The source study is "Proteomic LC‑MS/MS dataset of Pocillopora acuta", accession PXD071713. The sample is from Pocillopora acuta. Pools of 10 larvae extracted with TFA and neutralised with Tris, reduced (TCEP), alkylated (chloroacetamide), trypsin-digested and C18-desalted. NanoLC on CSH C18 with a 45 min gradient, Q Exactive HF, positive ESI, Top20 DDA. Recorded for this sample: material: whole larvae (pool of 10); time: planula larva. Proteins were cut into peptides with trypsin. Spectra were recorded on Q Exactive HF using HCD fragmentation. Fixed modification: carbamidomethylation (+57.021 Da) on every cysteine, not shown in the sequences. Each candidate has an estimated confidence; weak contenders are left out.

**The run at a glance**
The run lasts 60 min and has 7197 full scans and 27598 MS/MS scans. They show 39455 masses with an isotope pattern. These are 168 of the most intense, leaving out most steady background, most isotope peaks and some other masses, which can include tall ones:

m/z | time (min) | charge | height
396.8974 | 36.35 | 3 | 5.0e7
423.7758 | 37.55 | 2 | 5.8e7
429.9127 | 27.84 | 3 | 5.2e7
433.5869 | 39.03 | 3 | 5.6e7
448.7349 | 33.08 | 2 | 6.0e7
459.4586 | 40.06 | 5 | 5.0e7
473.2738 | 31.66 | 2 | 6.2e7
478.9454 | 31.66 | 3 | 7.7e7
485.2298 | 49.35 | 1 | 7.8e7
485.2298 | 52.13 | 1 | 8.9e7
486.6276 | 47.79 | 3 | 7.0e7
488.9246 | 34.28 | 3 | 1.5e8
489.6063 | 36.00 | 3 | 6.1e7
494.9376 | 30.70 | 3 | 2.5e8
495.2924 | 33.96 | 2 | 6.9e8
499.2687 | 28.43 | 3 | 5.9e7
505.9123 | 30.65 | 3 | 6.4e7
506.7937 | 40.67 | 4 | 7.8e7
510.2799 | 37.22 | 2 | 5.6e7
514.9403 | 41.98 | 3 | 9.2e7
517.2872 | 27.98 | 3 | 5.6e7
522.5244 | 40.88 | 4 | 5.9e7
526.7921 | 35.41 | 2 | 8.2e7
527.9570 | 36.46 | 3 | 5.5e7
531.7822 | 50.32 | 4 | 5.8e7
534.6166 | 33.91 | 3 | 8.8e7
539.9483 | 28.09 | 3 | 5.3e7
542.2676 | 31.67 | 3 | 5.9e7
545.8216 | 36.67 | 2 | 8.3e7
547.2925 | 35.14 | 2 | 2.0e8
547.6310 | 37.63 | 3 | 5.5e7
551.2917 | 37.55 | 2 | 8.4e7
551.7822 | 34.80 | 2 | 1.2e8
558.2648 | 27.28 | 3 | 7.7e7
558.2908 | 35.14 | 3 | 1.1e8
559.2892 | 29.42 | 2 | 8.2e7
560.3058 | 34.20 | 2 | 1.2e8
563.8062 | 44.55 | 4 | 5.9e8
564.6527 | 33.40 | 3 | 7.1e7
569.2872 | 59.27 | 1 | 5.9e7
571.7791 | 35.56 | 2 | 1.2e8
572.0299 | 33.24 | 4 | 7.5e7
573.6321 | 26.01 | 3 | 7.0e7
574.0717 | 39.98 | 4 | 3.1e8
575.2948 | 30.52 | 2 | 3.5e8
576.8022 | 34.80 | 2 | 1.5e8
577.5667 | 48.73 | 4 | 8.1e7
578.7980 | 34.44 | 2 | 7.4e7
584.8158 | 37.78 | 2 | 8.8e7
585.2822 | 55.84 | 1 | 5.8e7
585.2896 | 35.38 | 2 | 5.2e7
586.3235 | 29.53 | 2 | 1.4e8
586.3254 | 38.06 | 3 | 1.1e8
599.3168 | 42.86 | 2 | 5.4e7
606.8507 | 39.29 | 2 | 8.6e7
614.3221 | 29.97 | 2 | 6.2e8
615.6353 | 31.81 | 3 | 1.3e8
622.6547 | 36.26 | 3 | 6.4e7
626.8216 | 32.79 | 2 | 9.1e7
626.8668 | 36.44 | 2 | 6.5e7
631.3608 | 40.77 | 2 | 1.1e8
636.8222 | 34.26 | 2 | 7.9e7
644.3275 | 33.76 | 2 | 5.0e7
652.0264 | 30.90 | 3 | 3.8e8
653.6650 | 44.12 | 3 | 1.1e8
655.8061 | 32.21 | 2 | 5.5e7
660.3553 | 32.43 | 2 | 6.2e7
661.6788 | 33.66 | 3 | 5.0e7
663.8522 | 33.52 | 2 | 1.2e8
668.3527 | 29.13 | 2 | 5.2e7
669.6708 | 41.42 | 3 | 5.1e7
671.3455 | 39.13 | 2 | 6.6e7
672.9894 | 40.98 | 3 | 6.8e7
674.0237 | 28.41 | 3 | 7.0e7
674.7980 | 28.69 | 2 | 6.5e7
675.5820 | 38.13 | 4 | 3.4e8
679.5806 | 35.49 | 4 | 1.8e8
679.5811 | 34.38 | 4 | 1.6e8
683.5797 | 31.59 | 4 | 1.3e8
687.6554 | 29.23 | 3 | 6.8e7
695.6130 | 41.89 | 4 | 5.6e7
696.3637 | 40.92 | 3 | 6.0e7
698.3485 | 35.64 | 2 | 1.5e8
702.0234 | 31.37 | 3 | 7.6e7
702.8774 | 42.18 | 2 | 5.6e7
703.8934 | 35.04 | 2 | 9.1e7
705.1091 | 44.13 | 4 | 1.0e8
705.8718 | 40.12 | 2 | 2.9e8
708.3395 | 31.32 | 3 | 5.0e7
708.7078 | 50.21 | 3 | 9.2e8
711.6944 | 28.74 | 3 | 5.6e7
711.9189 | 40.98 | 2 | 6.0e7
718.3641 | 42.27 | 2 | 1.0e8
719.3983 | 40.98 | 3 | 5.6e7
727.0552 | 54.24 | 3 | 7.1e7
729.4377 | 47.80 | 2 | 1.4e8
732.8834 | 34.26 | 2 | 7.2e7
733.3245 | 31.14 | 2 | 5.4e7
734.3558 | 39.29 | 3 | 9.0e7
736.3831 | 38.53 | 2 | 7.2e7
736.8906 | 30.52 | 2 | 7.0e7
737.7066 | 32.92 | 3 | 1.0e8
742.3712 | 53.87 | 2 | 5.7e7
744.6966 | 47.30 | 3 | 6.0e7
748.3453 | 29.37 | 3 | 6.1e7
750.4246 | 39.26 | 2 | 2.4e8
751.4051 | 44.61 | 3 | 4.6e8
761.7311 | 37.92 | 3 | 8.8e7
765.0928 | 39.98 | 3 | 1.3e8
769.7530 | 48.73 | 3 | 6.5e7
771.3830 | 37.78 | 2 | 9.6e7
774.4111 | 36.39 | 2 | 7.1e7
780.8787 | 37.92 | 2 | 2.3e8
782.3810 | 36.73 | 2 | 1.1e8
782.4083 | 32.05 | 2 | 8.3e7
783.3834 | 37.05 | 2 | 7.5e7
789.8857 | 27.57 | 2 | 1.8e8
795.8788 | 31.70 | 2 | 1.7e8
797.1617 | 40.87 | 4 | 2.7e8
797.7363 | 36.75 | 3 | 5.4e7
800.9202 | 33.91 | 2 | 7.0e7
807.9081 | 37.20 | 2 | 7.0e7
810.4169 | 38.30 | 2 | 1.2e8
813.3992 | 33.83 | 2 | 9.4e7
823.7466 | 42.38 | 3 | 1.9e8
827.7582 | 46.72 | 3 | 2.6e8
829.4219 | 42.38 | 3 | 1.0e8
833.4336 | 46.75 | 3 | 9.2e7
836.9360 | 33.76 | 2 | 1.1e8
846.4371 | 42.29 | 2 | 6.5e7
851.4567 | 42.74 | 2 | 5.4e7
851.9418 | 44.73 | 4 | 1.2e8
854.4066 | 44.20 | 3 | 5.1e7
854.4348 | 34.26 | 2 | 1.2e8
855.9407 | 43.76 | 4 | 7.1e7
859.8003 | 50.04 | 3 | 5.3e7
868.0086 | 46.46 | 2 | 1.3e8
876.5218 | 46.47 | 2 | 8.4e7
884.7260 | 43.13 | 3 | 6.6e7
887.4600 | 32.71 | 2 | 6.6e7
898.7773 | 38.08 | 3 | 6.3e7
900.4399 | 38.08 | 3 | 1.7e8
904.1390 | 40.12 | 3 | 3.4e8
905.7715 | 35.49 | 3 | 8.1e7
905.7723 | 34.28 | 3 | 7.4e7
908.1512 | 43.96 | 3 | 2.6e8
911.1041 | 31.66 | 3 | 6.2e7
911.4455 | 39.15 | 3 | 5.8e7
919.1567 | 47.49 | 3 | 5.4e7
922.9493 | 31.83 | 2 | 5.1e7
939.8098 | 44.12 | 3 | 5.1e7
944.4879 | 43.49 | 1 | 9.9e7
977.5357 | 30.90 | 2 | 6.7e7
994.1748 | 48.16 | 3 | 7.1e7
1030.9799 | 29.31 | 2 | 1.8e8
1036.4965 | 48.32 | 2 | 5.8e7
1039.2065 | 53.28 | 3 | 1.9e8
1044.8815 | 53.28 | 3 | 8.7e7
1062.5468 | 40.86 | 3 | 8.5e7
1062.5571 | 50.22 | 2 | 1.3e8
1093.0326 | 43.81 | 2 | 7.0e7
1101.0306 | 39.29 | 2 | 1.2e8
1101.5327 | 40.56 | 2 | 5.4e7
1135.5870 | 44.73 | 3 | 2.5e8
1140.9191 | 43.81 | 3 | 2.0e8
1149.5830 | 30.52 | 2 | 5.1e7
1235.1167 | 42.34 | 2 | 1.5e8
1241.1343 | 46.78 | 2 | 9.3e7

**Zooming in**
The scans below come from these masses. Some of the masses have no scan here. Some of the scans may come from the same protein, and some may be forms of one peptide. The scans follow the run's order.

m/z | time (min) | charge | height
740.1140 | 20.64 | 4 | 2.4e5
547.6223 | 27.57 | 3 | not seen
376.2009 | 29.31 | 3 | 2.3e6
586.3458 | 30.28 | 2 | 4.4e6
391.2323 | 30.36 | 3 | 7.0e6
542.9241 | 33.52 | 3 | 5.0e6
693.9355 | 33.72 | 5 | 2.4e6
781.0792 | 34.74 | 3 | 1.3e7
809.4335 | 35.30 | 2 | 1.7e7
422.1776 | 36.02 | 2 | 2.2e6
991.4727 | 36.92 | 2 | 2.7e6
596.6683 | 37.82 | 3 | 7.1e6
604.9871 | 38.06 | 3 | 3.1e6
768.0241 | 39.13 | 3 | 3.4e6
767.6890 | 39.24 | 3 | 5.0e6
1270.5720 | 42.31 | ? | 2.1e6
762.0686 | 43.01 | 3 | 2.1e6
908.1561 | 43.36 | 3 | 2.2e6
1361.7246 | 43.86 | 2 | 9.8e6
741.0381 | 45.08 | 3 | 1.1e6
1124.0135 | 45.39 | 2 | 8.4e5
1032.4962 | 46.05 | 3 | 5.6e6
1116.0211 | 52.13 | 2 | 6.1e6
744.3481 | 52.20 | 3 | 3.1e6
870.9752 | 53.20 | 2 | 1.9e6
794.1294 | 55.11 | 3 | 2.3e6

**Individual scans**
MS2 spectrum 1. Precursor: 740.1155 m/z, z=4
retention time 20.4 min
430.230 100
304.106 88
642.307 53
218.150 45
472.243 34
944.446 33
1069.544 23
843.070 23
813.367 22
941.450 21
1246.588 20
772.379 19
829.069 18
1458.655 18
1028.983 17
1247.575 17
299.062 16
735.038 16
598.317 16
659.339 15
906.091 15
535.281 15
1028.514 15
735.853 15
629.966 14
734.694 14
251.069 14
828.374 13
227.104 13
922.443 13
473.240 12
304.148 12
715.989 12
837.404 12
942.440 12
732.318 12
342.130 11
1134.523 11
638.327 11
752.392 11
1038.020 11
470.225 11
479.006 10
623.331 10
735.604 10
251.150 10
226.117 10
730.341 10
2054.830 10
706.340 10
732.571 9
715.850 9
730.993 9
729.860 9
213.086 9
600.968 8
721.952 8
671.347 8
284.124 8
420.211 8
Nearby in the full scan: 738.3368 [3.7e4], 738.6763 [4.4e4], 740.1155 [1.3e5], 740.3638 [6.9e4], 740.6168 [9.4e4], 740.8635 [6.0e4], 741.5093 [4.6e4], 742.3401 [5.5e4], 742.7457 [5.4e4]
Peak assignments: nothing assigned
Candidates: unidentified

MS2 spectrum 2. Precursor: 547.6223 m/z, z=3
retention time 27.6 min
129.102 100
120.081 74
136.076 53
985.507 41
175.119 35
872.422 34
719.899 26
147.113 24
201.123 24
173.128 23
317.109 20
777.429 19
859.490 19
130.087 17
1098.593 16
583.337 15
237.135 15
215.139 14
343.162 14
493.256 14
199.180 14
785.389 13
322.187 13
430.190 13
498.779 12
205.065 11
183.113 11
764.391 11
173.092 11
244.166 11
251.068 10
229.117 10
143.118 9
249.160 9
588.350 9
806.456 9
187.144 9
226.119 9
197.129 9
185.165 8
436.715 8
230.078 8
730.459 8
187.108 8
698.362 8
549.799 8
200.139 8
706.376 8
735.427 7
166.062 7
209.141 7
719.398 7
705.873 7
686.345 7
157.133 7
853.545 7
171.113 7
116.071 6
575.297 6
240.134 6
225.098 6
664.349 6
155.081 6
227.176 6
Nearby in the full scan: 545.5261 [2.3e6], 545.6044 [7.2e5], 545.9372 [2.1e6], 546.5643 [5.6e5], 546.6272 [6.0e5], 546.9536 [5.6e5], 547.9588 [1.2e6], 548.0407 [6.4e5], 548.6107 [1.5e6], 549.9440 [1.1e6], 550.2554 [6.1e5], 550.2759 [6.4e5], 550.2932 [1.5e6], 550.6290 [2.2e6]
Peak assignments:
175.119	y1 +R
583.337	y5
698.362	y6 +D
785.389	y7 +S
872.422	y8 +S
436.715	y8++
985.507	y9 +L
493.256	y9++
1098.593	y10 +I
549.799	y10++
764.391	y14++
201.123	b2 +IS
430.190	b4 +ND
183.113	b2-H2O
173.128	a2
317.109	int(SND)
343.162	int(NDL)
Candidates: {"ISNDLILSSDHSIAR": "99%"}
Protein: Uncharacterized protein (pdam_00011314, A0A3M6UGZ6, Pocillopora damicornis)

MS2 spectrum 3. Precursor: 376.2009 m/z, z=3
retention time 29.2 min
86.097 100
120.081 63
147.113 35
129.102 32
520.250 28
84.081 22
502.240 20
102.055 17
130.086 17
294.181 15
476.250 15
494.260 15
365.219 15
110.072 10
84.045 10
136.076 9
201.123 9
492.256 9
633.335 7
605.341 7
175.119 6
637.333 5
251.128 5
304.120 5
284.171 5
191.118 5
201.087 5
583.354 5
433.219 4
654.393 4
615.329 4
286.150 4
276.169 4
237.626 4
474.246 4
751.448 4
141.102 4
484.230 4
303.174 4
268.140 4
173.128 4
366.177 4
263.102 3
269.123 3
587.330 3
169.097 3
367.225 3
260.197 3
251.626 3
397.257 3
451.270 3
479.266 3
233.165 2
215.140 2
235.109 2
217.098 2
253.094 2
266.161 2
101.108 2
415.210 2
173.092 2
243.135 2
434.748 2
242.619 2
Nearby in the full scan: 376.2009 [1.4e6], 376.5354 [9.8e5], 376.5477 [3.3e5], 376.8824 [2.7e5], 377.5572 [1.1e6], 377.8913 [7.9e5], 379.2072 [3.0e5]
Peak assignments:
147.113	y1 +K
294.181	y2 +F
365.219	y3 +A
494.260	y4 +E
286.150	b2 +ER
433.219	b3 +F
520.250	b4 +S
633.335	b5 +L
129.102	y1-H2O
130.086	y1-NH3
276.169	y2-H2O
476.250	y4-H2O
268.140	b2-H2O
269.123	b2-NH3
415.210	b3-H2O
502.240	b4-H2O
251.626	b4-H2O++
615.329	b5-H2O
102.055	a1
492.256	a4
605.341	a5
173.092	int(EA-CO)
173.128	int(SL-CO)
201.087	int(EA)
201.123	int(SL)
215.140	int(LE-CO)
217.098	int(FS-H2O)
235.109	int(FS)
243.135	int(LE)
84.045	imm(E-H2O)
84.081	imm(K-NH3)
86.097	imm(L/I)
101.108	imm(K)
120.081	imm(F)
Candidates: {"ERFSLEAFK": "99%"}
Protein: ZP domain-containing protein (pdam_00019563, A0A3M6UFF7, Pocillopora damicornis)

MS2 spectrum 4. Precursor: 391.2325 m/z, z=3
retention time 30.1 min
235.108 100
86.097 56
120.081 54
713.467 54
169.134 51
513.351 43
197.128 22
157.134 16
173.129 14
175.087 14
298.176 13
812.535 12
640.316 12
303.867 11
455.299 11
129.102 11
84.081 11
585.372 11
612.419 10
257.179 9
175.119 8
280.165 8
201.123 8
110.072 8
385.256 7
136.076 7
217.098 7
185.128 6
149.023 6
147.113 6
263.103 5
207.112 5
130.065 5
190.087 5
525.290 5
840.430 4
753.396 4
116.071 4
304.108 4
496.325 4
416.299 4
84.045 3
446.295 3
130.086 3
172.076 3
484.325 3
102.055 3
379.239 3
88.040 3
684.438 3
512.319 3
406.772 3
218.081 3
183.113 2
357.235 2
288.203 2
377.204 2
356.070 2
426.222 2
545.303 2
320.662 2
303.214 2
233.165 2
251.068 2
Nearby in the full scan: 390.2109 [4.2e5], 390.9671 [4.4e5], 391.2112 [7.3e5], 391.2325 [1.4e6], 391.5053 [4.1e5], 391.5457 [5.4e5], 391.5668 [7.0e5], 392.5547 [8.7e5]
Peak assignments:
147.113	y1 +K
303.214	y2 +R
416.299	y3 +L
513.351	y4 +P
257.179	y4++
612.419	y5 +V
713.467	y6 +T
357.235	y6++
812.535	y7 +V
406.772	y7++
455.299	y8++ +P
303.867	y8+++
263.103	b2 +DF
129.102	y1-H2O
130.086	y1-NH3
496.325	y4-NH3
446.295	y8-H2O++
88.040	a1
235.108	a2
169.134	int(PV-CO)
173.129	int(VT-CO)
183.113	int(VT-H2O)
197.128	int(PV)
201.123	int(VT)
280.165	int(PVT-H2O)
298.176	int(PVT)
84.081	imm(K-NH3)
86.097	imm(L/I)
120.081	imm(F)
Candidates: {"DFPVTVPLRK": "99%"}
Protein: ZP domain-containing protein (pdam_00019563, A0A3M6UFF7, Pocillopora damicornis)

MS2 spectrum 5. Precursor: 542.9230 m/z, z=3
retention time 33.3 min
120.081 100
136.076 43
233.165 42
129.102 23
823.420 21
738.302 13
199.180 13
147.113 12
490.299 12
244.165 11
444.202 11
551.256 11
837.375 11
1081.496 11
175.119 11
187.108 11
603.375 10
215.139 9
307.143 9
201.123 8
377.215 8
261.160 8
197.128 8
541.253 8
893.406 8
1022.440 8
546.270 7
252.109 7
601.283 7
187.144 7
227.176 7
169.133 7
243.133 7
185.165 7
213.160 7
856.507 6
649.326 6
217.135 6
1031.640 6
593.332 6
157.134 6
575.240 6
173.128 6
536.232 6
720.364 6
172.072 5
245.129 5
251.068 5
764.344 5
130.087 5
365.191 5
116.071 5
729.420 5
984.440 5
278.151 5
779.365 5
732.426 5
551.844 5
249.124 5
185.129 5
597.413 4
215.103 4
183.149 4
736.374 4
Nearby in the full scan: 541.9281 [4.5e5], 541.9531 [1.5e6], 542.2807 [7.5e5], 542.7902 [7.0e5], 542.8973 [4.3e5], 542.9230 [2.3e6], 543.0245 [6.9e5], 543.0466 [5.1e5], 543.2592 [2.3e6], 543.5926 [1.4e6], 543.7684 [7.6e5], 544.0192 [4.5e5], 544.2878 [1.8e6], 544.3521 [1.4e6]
Peak assignments:
147.113	y1 +K
307.143	y2 +C
444.202	y3 +H
575.240	y4 +M
738.302	y5 +Y
837.375	y6 +V
984.440	y7 +F
1081.496	y8 +P
541.253	y8++
261.160	b2 +FL
546.270	b5 +GNN
129.102	y1-H2O
130.087	y1-NH3
233.165	a2
172.072	int(GN)
217.135	int(PF-CO)
245.129	int(PF)
120.081	imm(F)
136.076	imm(Y)
Candidates: {"FLGNNPFVYMHCK": "99%"}
Protein: ZP domain-containing protein (pdam_00019563, A0A3M6UFF7, Pocillopora damicornis)
Probably mixed in: NHIADIDEAIEEMK, charge 3, m/z 543.26; its peaks: b2 252.109, y2 278.151, b3 365.191, b5 551.256, y5 649.326, y6 720.364, b7 779.365

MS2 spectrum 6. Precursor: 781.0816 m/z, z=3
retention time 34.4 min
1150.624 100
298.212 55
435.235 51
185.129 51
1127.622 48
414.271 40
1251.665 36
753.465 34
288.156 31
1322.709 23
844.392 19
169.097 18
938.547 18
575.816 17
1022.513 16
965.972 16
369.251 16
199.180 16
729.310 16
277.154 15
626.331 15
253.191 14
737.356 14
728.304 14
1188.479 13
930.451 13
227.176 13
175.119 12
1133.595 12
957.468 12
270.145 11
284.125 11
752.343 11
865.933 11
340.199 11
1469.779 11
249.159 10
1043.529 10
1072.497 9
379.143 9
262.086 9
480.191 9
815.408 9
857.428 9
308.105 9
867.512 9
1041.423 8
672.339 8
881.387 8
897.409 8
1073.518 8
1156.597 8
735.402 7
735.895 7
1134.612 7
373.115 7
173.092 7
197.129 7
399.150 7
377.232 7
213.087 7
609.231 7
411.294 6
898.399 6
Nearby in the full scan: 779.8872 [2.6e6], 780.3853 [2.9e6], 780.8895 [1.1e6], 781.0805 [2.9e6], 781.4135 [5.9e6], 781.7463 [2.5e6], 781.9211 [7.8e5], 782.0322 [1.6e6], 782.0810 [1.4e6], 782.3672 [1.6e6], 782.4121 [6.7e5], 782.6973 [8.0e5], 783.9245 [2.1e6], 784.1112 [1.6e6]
Peak assignments:
414.271	y4
753.465	y7 +PNK
377.232	y7++
867.512	y8 +N
938.547	y9 +A
1150.624	y11 +PD
575.816	y11++
1251.665	y12 +T
1322.709	y13 +A
1469.779	y14 +F
815.408	y15++ +C
865.933	y16++ +T
930.451	y17++ +E
965.972	y18++ +A
1022.513	y19++ +L
185.129	b2 +LA
298.212	b3 +I
411.294	b4 +L
1133.595	y11-NH3
857.428	y16-NH3++
957.468	y18-NH3++
173.092	int(AT)
199.180	int(IL-CO)
213.087	int(PD)
227.176	int(IL)
262.086	int(TC)
270.145	int(ATP)
284.125	int(PDA)
308.105	int(CF)
340.199	int(PNK)
369.251	int(AILA)
379.143	int(CFA)
480.191	int(TCFA)
Candidates: {"LAILAETCFATPDANPNKPGLK": "99%"}
Protein: ZP domain-containing protein (pdam_00019563, A0A3M6UFF7, Pocillopora damicornis)

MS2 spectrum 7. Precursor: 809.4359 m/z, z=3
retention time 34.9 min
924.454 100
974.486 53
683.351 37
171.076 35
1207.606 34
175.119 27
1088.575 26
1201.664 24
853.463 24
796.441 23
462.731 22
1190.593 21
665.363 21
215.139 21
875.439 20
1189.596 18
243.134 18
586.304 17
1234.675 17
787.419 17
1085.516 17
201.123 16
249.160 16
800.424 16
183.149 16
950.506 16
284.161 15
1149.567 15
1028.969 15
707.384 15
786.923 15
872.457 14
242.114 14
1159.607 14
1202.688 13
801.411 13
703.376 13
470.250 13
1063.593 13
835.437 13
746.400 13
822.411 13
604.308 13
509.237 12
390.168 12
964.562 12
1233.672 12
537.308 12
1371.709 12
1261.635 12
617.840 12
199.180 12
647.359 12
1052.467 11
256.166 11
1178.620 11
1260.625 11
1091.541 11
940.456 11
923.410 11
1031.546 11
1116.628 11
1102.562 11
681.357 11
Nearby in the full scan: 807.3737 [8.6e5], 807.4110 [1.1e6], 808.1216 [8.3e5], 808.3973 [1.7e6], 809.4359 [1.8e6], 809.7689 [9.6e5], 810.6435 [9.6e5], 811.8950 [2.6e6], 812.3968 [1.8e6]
Peak assignments: nothing assigned
Candidates: unidentified

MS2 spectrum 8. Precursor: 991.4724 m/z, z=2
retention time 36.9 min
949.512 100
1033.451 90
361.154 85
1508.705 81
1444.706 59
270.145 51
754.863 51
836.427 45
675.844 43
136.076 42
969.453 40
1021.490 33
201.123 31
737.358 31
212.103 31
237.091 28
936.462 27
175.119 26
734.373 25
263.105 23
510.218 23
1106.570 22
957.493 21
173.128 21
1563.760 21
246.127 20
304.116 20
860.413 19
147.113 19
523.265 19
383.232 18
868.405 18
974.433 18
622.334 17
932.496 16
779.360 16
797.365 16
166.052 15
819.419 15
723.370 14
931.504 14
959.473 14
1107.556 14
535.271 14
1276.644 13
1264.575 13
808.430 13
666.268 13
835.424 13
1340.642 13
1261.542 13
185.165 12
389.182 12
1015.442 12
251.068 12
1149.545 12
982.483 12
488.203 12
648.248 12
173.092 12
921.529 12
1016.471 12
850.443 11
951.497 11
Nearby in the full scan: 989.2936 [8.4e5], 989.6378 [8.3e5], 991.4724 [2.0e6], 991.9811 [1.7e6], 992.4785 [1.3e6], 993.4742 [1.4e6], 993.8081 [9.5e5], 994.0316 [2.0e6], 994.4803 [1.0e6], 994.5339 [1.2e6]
Peak assignments:
147.113	y1 +K
535.271	y5
1021.490	y9
1149.545	y10 +Q
1264.575	y11 +D
1508.705	y13 +PF
754.863	y13++
201.123	b2 +SL
361.154	b3 +C
957.493	y9-CH4SO
1444.706	y13-CH4SO
173.128	a2
959.473	parent-CH4SO++
Candidates: {"SLCIPFDQPM(+15.99)EITADTK": "90%"}
Protein: Uncharacterized protein (pdam_00011314, A0A3M6UGZ6, Pocillopora damicornis)

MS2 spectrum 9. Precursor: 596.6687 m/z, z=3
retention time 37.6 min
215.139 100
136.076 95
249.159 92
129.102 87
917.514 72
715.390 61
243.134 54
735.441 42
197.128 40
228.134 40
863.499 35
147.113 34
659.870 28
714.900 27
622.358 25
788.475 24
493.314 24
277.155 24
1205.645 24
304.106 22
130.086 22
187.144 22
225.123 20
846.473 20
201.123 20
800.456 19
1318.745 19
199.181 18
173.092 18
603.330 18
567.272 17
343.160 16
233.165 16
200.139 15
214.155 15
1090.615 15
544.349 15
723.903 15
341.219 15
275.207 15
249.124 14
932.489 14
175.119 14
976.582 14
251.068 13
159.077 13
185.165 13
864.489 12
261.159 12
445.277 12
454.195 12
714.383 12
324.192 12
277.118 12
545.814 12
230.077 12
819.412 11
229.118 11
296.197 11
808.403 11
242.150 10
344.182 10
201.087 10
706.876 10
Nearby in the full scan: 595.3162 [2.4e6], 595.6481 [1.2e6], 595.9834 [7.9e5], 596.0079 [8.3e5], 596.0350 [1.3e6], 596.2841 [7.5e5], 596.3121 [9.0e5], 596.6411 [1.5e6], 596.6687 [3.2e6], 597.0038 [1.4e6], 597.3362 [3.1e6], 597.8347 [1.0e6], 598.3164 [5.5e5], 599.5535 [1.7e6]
Peak assignments:
147.113	y1 +K
187.144	y3++ +LL
788.475	y7
917.514	y8 +E
129.102	y1-H2O
130.086	y1-NH3
Candidates: {"RELMVQLEGLMNLLK picked at isotope +1": "20%", "LTVIENELSRSEIRK picked at isotope +1": "15%", "IGGNKATGLDGFGINIIK": "5%"}
Different peptides fit this precursor.

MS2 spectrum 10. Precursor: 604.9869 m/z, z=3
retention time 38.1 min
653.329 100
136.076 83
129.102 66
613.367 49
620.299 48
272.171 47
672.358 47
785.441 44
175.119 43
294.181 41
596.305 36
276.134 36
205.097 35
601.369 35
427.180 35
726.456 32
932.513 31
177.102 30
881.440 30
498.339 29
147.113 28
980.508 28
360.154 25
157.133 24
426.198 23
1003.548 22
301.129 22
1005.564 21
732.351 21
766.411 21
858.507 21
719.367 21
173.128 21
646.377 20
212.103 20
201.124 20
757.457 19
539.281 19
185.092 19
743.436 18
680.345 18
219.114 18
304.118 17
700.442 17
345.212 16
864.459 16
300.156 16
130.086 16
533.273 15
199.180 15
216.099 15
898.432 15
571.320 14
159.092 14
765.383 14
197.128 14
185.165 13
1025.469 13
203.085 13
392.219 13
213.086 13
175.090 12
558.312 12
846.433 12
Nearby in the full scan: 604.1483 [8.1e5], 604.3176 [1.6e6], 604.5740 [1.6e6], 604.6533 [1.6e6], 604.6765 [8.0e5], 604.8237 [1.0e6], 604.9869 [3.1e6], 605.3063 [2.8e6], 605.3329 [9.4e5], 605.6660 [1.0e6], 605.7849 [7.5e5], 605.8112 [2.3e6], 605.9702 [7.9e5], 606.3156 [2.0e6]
Peak assignments:
175.119	y1 +R
601.369	y5
700.442	y6 +V
Candidates: {"SGGAPKEEVDAAVAELLR picked at isotope +1": "55%"}
Protein: Uncharacterized protein (pdam_00011314, A0A3M6UGZ6, Pocillopora damicornis), if the peptide is right

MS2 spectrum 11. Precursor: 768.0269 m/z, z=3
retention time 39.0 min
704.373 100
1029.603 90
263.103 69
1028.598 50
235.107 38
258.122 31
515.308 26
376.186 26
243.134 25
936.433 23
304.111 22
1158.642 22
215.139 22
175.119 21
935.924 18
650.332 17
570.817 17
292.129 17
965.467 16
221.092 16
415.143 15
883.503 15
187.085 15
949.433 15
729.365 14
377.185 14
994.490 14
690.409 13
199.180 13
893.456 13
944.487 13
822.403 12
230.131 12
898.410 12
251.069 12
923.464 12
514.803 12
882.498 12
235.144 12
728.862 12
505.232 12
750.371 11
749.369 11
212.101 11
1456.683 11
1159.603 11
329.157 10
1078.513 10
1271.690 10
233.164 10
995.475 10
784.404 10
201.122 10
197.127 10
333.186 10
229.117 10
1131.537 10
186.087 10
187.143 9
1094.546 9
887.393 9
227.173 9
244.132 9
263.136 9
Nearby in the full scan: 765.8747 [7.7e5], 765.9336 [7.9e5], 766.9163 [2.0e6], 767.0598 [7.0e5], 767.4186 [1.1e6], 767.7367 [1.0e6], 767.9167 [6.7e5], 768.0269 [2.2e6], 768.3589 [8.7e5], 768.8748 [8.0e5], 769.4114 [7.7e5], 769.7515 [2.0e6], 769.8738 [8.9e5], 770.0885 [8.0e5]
Peak assignments:
175.119	y1 +R
333.186	y3 +TG
505.232	y5 +GD
822.403	y8 +GFL
923.464	y9 +T
994.490	y10 +A
1131.537	y11 +H
898.410	y16++
221.092	b2 +YG
292.129	b3 +A
Candidates: {"YGALTFIDECHATGFLGDTGR picked at isotope +1": "90%"}
Protein: 2-amino-3-ketobutyrate coenzyme A ligase, mitochondrial (pdam_00000731, A0A3M6TV96, Pocillopora damicornis)

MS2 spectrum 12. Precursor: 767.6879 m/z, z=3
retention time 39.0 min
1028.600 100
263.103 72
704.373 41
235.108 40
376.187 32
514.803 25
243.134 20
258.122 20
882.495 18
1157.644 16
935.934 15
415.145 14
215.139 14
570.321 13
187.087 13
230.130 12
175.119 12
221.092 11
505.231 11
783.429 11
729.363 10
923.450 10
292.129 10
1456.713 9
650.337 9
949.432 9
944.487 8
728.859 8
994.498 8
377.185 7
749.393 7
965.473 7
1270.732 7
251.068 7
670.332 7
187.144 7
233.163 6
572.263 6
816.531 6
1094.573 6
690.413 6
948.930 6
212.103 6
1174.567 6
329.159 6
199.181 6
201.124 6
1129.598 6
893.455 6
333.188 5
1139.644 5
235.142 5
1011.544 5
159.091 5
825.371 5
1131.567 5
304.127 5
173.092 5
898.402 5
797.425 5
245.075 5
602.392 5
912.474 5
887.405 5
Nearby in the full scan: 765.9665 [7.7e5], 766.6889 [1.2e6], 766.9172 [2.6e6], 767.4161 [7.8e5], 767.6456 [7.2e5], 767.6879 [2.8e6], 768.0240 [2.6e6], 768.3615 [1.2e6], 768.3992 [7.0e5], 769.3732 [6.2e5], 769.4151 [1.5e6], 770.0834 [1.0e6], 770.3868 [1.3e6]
Peak assignments:
175.119	y1 +R
333.188	y3 +TG
505.231	y5 +GD
923.450	y9
994.498	y10 +A
1131.567	y11 +H
898.402	y16++
948.930	y17++ +T
221.092	b2 +YG
292.129	b3 +A
949.432	y17++ iso1
Candidates: {"YGALTFIDECHATGFLGDTGR": "90%"}
Protein: 2-amino-3-ketobutyrate coenzyme A ligase, mitochondrial (pdam_00000731, A0A3M6TV96, Pocillopora damicornis)
Probably mixed in: DFLEPDTIKDLVK, charge 2, m/z 766.92; its peaks: b2 263.103, b3 376.187, y9 1028.600, y10 1157.644, b10 1174.567, y11 1270.732

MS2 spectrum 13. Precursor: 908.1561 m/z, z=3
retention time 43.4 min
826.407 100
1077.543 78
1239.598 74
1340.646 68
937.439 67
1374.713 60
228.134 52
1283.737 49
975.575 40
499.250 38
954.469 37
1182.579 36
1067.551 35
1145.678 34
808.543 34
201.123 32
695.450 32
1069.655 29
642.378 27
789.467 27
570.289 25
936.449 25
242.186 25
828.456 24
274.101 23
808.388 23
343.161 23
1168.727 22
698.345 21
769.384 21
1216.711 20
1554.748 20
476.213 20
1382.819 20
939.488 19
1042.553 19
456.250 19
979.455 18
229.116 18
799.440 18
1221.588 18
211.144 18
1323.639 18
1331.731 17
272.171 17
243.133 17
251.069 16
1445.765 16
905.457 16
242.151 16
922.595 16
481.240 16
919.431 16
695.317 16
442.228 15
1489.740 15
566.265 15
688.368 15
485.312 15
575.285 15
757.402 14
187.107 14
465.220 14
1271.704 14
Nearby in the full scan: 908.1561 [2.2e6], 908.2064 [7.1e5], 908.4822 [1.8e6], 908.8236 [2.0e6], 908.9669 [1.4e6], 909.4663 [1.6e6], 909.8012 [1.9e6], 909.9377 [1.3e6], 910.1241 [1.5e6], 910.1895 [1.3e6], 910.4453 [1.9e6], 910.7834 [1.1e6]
Peak assignments:
499.250	y4
570.289	y5 +A
698.345	y6 +Q
769.384	y7 +A
826.407	y8 +G
954.469	y9 +Q
1067.551	y10 +L
1182.579	y11 +D
1239.598	y12 +G
1340.646	y13 +T
1554.748	y15 +DV
242.186	b2 +IK
485.312	b5 +VGS
695.450	b7 +PL
808.543	b8 +I
1069.655	b11 +GGF
1168.727	b12 +V
1283.737	b13 +D
642.378	b13++
1382.819	b14 +V
828.456	b17++ +TGD
243.133	y2-H2O
481.240	y4-H2O
808.388	y8-H2O
936.449	y9-H2O
937.439	y9-NH3
1221.588	y12-H2O
1323.639	y13-NH3
201.123	int(VT)
211.144	int(PL)
228.134	int(IGG)
242.151	int(LQ)
Candidates: {"IKVGSPLIGGFVDVTGDLQGAQAHTEL": "75%"}

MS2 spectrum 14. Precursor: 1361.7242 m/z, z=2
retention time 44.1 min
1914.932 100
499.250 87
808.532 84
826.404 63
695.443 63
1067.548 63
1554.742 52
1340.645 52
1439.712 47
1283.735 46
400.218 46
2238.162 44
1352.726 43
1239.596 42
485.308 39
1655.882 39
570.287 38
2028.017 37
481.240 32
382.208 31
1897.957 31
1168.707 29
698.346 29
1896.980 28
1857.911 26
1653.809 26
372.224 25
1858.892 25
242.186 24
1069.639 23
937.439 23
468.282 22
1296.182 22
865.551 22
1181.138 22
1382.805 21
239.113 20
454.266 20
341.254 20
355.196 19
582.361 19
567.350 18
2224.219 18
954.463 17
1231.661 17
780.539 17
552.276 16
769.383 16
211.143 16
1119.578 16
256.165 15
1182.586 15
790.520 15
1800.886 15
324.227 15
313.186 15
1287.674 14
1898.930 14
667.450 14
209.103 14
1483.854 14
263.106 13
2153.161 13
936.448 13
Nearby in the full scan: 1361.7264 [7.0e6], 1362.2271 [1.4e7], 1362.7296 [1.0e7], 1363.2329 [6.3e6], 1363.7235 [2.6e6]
Peak assignments:
499.250	y4
570.287	y5 +A
698.346	y6 +Q
769.383	y7 +A
826.404	y8 +G
954.463	y9 +Q
1067.548	y10 +L
1182.586	y11 +D
1239.596	y12 +G
1340.645	y13 +T
1439.712	y14 +V
1554.742	y15 +D
1653.809	y16 +V
1800.886	y17 +F
1857.911	y18 +G
1914.932	y19 +G
2028.017	y20 +I
2238.162	y22 +PL
1119.578	y22++
242.186	b2 +IK
341.254	b3 +V
485.308	b5 +GS
582.361	b6 +P
695.443	b7 +L
808.532	b8 +I
865.551	b9 +G
1069.639	b11 +GF
1168.707	b12 +V
1283.735	b13 +D
1382.805	b14 +V
1483.854	b15 +T
1655.882	b17 +GD
2153.161	b22
2224.219	b23 +A
1181.138	b24++ +H
1231.661	b25++ +T
1296.182	b26++ +E
481.240	y4-H2O
552.276	y5-H2O
936.448	y9-H2O
937.439	y9-NH3
324.227	b3-NH3
468.282	b5-NH3
790.520	b8-H2O
1287.674	b26-NH3++
667.450	a7
780.539	a8
1352.726	parent-H2O++
209.103	int(AH)
211.143	int(PL)
239.113	int(HT)
355.196	int(GSPL)
372.224	int(KVGS)
Candidates: {"IKVGSPLIGGFVDVTGDLQGAQAHTEL": "75%"}

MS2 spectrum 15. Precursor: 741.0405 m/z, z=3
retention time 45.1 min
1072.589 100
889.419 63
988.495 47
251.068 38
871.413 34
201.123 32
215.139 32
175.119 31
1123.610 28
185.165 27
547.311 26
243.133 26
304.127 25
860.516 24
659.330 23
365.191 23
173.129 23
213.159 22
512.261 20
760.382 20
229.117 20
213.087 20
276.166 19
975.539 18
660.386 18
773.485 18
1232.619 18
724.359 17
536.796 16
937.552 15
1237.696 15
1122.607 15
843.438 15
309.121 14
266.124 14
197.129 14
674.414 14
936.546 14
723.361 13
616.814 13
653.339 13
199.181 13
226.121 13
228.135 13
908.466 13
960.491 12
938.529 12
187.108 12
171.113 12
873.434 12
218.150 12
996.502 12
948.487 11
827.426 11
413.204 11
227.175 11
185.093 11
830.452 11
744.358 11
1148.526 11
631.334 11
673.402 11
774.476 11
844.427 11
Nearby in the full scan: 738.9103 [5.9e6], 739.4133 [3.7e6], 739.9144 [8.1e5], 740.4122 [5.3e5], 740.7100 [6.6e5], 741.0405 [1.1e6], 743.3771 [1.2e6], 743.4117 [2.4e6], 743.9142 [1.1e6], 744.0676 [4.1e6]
Peak assignments:
218.150	y2 +AK
547.311	y5 +SEI
660.386	y6 +I
773.485	y7 +L
860.516	y8 +S
975.539	y9 +D
1072.589	y10 +P
536.796	y10++
1232.619	y11 +C
616.814	y11++
266.124	b3 +GAH
365.191	b4 +V
512.261	b5 +F
659.330	b6 +F
760.382	b7 +T
889.419	b8 +E
988.495	b9 +V
1148.526	b10 +C
201.123	y2-NH3
871.413	b8-H2O
631.334	a6
960.491	a9
185.093	int(PD-CO)
199.181	int(LI-CO)
213.087	int(PD)
215.139	int(EI-CO)
227.175	int(LI)
229.117	int(EV)
243.133	int(EI)
413.204	int(PDSL)
Candidates: {"GAHVFFTEVCPDSLISEIAK picked at isotope +1": "99%"}
Protein: Syntaxin-binding protein 1 (pdam_00022114, A0A3M6U032, Pocillopora damicornis)

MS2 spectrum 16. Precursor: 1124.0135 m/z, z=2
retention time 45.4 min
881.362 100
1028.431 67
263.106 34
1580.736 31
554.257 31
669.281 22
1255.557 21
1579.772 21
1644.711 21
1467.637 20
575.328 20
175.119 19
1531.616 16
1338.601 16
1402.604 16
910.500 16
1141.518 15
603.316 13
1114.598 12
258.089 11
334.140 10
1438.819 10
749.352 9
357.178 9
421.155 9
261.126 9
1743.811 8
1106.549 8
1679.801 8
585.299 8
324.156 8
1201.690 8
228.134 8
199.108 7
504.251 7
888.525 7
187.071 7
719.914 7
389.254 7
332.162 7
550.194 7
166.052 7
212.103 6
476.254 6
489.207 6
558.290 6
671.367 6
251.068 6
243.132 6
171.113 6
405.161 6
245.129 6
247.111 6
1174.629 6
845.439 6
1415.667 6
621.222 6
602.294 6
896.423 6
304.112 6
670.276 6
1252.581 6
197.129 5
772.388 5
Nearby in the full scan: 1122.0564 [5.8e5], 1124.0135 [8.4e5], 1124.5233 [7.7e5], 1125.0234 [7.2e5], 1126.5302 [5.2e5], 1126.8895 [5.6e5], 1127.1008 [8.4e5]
Peak assignments:
175.119	y1 +R
554.257	y4 +SYE
669.281	y5 +D
881.362	y7 +PD
1028.431	y8 +F
1141.518	y9 +I
1255.557	y10 +N
1402.604	y11 +M(+15.99)
1531.616	y12 +E
1644.711	y13 +L
1743.811	y14 +V
171.113	b2 +GL
228.134	b3 +G
357.178	b4 +E
504.251	b5 +F
603.316	b6 +V
845.439	b8 +LE
1338.601	y11-CH4SO
1467.637	y12-CH4SO
1679.801	y14-CH4SO
585.299	b6-H2O
476.254	a5
187.071	int(GE)
243.132	int(LE)
245.129	int(FP)
334.140	int(GEF)
Candidates: {"GLGEFVLEM(+15.99)NIFPDDSYER": "99%"}
Protein: ZP domain-containing protein (pdam_00019563, A0A3M6UFF7, Pocillopora damicornis)

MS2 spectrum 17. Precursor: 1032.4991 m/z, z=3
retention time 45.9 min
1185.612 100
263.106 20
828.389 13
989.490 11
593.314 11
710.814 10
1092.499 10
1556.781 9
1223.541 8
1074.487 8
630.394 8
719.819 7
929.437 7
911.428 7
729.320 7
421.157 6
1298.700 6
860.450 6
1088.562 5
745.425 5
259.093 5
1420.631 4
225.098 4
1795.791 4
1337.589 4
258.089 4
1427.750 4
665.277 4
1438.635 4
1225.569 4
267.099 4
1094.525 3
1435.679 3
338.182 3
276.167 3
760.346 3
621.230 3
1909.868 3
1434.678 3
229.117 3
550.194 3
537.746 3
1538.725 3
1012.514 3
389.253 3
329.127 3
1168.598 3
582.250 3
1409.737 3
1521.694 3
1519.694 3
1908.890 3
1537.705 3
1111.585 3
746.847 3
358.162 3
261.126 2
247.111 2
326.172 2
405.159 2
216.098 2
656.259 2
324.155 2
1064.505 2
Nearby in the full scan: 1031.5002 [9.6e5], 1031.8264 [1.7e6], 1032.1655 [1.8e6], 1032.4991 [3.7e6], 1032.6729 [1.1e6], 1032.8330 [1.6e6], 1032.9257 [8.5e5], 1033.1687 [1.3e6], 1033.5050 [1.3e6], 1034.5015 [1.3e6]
Peak assignments:
276.167	y2 +TR
389.253	y3 +I
630.394	y5 +QI
745.425	y6 +D
860.450	y7 +D
989.490	y8 +E
1088.562	y9 +V
1185.612	y10 +P
593.314	y10++
1298.700	y11 +I
1427.750	y12 +E
1556.781	y13 +E
225.098	b2 +SH
338.182	b3 +I
582.250	b5 +ED
729.320	b6 +F
828.389	b7 +V
929.437	b8 +T
1092.499	b9 +Y
1223.541	b10 +M
1337.589	b11 +N
1438.635	b12 +T
719.819	b12++
1537.705	b13 +V
1795.791	b15 +EE
1908.890	b16 +I
1168.598	y10-NH3
1409.737	y12-H2O
911.428	b8-H2O
1074.487	b9-H2O
537.746	b9-H2O++
1420.631	b12-H2O
710.814	b12-H2O++
1519.694	b13-H2O
760.346	b13-H2O++
1064.505	a9
216.098	int(NT)
229.117	int(VE)
259.093	int(EE)
326.172	int(PVE)
358.162	int(IED)
Candidates: {"SHIEDFVTYMNTVEEIPVEDDQIITR picked at isotope +2": "99%"}
Protein: ZP domain-containing protein (pdam_00019563, A0A3M6UFF7, Pocillopora damicornis)

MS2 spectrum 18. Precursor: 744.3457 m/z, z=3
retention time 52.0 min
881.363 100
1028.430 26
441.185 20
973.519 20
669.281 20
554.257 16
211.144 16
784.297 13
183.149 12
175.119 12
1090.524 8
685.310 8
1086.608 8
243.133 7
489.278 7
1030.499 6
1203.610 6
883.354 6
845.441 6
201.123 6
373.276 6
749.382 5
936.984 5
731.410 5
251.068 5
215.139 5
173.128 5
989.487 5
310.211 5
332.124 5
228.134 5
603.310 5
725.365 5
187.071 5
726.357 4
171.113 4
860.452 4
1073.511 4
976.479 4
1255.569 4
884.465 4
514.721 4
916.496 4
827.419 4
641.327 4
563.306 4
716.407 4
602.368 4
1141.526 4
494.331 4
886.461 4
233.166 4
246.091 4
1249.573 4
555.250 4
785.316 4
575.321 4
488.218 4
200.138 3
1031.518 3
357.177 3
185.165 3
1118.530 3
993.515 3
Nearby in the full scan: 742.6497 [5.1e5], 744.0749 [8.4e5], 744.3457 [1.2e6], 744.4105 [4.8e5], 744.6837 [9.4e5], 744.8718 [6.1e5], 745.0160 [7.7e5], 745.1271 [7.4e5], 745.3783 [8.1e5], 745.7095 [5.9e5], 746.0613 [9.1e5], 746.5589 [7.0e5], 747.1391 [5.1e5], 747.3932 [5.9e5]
Against scan 16, this peptide measures about 16.00 Da lighter. The peaks in common include scan 16's b8, y1, y4, y5, y7, y8, y9 and y10.
Peak assignments:
175.119	y1 +R
554.257	y4 +SYE
669.281	y5 +D
881.363	y7 +PD
441.185	y7++
1028.430	y8 +F
514.721	y8++
1141.526	y9 +I
1255.569	y10 +N
171.113	b2 +GL
228.134	b3 +G
357.177	b4 +E
603.310	b6 +FV
716.407	b7 +L
845.441	b8 +E
976.479	b9 +M
1090.524	b10 +N
1203.610	b11 +I
827.419	b8-H2O
1073.511	b10-NH3
200.138	a3
575.321	a6
187.071	int(GE)
215.139	int(LE-CO)
243.133	int(LE)
246.091	int(MN)
488.218	int(LEMN)
Candidates: {"GLGEFVLEMNIFPDDSYER": "99%"}
Protein: ZP domain-containing protein (pdam_00019563, A0A3M6UFF7, Pocillopora damicornis)

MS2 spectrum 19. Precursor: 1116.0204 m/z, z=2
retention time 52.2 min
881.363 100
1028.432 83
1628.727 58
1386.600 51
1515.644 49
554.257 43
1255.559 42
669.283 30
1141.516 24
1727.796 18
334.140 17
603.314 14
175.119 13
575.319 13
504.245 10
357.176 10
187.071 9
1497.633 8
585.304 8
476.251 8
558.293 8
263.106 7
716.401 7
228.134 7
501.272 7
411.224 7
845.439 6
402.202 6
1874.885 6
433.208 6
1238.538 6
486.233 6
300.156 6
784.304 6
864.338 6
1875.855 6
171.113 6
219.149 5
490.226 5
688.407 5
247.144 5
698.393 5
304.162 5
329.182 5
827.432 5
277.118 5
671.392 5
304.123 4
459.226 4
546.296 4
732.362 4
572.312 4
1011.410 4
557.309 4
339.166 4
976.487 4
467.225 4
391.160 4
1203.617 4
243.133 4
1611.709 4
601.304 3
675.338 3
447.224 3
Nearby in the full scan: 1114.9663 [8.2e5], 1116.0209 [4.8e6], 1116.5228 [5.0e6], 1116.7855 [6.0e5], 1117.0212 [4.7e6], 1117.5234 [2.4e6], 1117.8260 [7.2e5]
Same neutral mass as scan 18, at another charge and at about the same time. Shared peaks include that scan's b11, y1, y4, y5, y7, y8, y9 and y10.
Peak assignments:
175.119	y1 +R
304.162	y2 +E
467.225	y3 +Y
554.257	y4 +S
669.283	y5 +D
784.304	y6 +D
881.363	y7 +P
1028.432	y8 +F
1141.516	y9 +I
1255.559	y10 +N
1386.600	y11 +M
1515.644	y12 +E
1628.727	y13 +L
1727.796	y14 +V
171.113	b2 +GL
228.134	b3 +G
357.176	b4 +E
504.245	b5 +F
603.314	b6 +V
716.401	b7 +L
845.439	b8 +E
976.487	b9 +M
1203.617	b11 +NI
864.338	y7-NH3
1011.410	y8-NH3
1238.538	y10-NH3
1497.633	y12-H2O
1611.709	y13-NH3
339.166	b4-H2O
486.233	b5-H2O
585.304	b6-H2O
698.393	b7-H2O
827.432	b8-H2O
329.182	a4
476.251	a5
575.319	a6
688.407	a7
187.071	int(GE)
219.149	int(FV-CO)
243.133	int(LE)
247.144	int(FV)
277.118	int(EF)
300.156	int(LGE)
334.140	int(GEF)
433.208	int(GEFV)
447.224	int(LGEF)
Candidates: {"GLGEFVLEMNIFPDDSYER": "99%"}
Protein: ZP domain-containing protein (pdam_00019563, A0A3M6UFF7, Pocillopora damicornis)

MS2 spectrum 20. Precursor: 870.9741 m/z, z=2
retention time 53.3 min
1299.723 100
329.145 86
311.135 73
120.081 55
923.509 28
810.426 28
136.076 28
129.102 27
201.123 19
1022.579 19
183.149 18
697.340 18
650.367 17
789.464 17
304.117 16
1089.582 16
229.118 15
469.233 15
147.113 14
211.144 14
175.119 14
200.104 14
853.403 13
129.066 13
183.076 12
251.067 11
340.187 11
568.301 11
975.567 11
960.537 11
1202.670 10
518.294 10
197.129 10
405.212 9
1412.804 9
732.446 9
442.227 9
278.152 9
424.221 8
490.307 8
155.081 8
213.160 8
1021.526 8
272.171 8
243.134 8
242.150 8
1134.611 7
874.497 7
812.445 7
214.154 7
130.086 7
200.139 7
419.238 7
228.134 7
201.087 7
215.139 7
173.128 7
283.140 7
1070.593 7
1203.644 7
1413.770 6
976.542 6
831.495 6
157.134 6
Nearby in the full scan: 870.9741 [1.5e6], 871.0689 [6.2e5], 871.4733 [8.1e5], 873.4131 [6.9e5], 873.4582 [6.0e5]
Peak assignments:
147.113	y1 +K
278.152	y2 +M
490.307	y4 +LV
831.495	y7 +VEL
960.537	y8 +E
1089.582	y9 +E
1202.670	y10 +L
1299.723	y11 +P
650.367	y11++
1412.804	y12 +L
201.087	b2 +EA
329.145	b3 +Q
442.227	b4 +L
129.102	y1-H2O
130.086	y1-NH3
183.076	b2-H2O
311.135	b3-H2O
424.221	b4-H2O
183.149	int(LP-CO)
200.104	int(AQ)
201.123	int(EV-CO)
211.144	int(LP)
213.160	int(LV)
214.154	int(QL-CO)
215.139	int(LE-CO)
229.118	int(EV)
242.150	int(QL)
243.134	int(LE)
340.187	int(PLE)
469.233	int(PLEE)
568.301	int(PLEEV)
697.340	int(PLEEVE)
Candidates: {"EAQLPLEEVELLVMK": "99%"}
Protein: 26S proteasome non-ATPase regulatory subunit 13 (pdam_00002710, A0A3M6TT67, Pocillopora damicornis)

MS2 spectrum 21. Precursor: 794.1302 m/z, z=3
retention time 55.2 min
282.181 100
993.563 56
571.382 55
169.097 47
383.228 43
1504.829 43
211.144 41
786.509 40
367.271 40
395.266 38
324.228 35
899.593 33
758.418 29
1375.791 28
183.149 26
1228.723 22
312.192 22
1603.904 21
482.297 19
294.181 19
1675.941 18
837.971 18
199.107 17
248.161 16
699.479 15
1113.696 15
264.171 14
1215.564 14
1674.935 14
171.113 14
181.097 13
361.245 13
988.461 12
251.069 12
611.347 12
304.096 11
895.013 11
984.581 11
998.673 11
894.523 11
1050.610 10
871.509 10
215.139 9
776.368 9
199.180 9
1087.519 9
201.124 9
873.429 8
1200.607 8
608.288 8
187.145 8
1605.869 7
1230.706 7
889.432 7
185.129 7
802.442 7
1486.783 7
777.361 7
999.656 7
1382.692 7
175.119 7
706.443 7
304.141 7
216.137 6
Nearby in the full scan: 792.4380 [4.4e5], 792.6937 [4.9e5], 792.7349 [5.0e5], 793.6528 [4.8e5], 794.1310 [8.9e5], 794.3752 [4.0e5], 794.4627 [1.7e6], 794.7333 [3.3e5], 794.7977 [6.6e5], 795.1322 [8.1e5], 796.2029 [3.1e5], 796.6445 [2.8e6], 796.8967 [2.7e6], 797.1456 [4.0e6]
Peak assignments:
248.161	y2 +TK
361.245	y3 +L
571.382	y5 +PI
699.479	y6 +K
786.509	y7 +S
899.593	y8 +I
1113.696	y10 +DV
1228.723	y11 +D
1375.791	y12 +F
1504.829	y13 +E
1603.904	y14 +V
1674.935	y15 +A
837.971	y15++
993.563	y18++ +PTI
169.097	b2 +AP
282.181	b3 +L
395.266	b4 +L
264.171	b3-H2O
367.271	a4
171.113	int(AV)
181.097	int(PT-H2O)
183.149	int(PL-CO)
185.129	int(IA)
187.145	int(TI-CO)
199.107	int(PT)
201.124	int(IS)
211.144	int(PL)
215.139	int(TI)
216.137	int(SK)
294.181	int(LPT-H2O)
312.192	int(LPT)
324.228	int(PLL)
383.228	int(PTIA)
482.297	int(PTIAV)
1675.941	y15 iso1
Candidates: {"APLLPTIAVEFDDVISKPILTK": "99%"}
Protein: Uncharacterized protein (pdam_00011314, A0A3M6UGZ6, Pocillopora damicornis)

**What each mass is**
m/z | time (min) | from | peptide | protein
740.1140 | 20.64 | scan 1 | unknown | -
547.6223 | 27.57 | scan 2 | ISNDLILSSDHSIAR | Uncharacterized protein (A0A3M6UGZ6)
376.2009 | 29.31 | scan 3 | ERFSLEAFK | ZP domain-containing protein (A0A3M6UFF7)
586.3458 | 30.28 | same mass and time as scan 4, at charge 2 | DFPVTVPLRK | ZP domain-containing protein (A0A3M6UFF7)
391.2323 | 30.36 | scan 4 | DFPVTVPLRK | ZP domain-containing protein (A0A3M6UFF7)
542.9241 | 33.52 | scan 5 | FLGNNPFVYMHCK | ZP domain-containing protein (A0A3M6UFF7)
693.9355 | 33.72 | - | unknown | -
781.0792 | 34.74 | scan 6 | LAILAETCFATPDANPNKPGLK | ZP domain-containing protein (A0A3M6UFF7)
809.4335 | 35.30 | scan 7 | unknown | -
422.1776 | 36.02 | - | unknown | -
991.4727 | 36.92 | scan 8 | SLCIPFDQPM(+15.99)EITADTK | Uncharacterized protein (A0A3M6UGZ6)
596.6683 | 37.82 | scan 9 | RELMVQLEGLMNLLK picked at isotope +1 (only a guess) | -
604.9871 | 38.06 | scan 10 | SGGAPKEEVDAAVAELLR picked at isotope +1 (uncertain) | Uncharacterized protein (A0A3M6UGZ6), if the peptide is right
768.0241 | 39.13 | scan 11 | YGALTFIDECHATGFLGDTGR picked at isotope +1 | 2-amino-3-ketobutyrate coenzyme A ligase, mitochondrial (A0A3M6TV96)
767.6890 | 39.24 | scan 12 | YGALTFIDECHATGFLGDTGR | 2-amino-3-ketobutyrate coenzyme A ligase, mitochondrial (A0A3M6TV96)
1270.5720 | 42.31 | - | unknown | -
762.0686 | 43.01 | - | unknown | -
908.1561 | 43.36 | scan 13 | IKVGSPLIGGFVDVTGDLQGAQAHTEL (uncertain) | -
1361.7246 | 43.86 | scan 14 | IKVGSPLIGGFVDVTGDLQGAQAHTEL (uncertain) | -
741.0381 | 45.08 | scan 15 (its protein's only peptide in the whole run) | GAHVFFTEVCPDSLISEIAK picked at isotope +1 | Syntaxin-binding protein 1 (A0A3M6U032) (rests on one peptide)
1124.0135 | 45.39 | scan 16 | GLGEFVLEM(+15.99)NIFPDDSYER | ZP domain-containing protein (A0A3M6UFF7)
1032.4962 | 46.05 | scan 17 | SHIEDFVTYMNTVEEIPVEDDQIITR picked at isotope +2 | ZP domain-containing protein (A0A3M6UFF7)
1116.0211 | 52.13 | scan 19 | GLGEFVLEMNIFPDDSYER | ZP domain-containing protein (A0A3M6UFF7)
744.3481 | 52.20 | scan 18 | GLGEFVLEMNIFPDDSYER | ZP domain-containing protein (A0A3M6UFF7)
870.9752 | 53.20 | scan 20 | EAQLPLEEVELLVMK | 26S proteasome non-ATPase regulatory subunit 13 (A0A3M6TT67)
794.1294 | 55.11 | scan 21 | APLLPTIAVEFDDVISKPILTK | Uncharacterized protein (A0A3M6UGZ6)

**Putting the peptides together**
- Scans 2, 8 and 21: 3 peptides of Uncharacterized protein (pdam_00011314, A0A3M6UGZ6, Pocillopora damicornis). These scans cover residues 266-280, 835-856 and 1449-1465 of its 1485 residues. Scan 10 may belong here too.
- Scans 3, 4, 5, 6, 16, 17, 18 and 19: 6 peptides of ZP domain-containing protein (pdam_00019563, A0A3M6UFF7, Pocillopora damicornis). These scans cover residues 133-158, 194-212, 218-227, 242-263 and 288-309 of its 424 residues.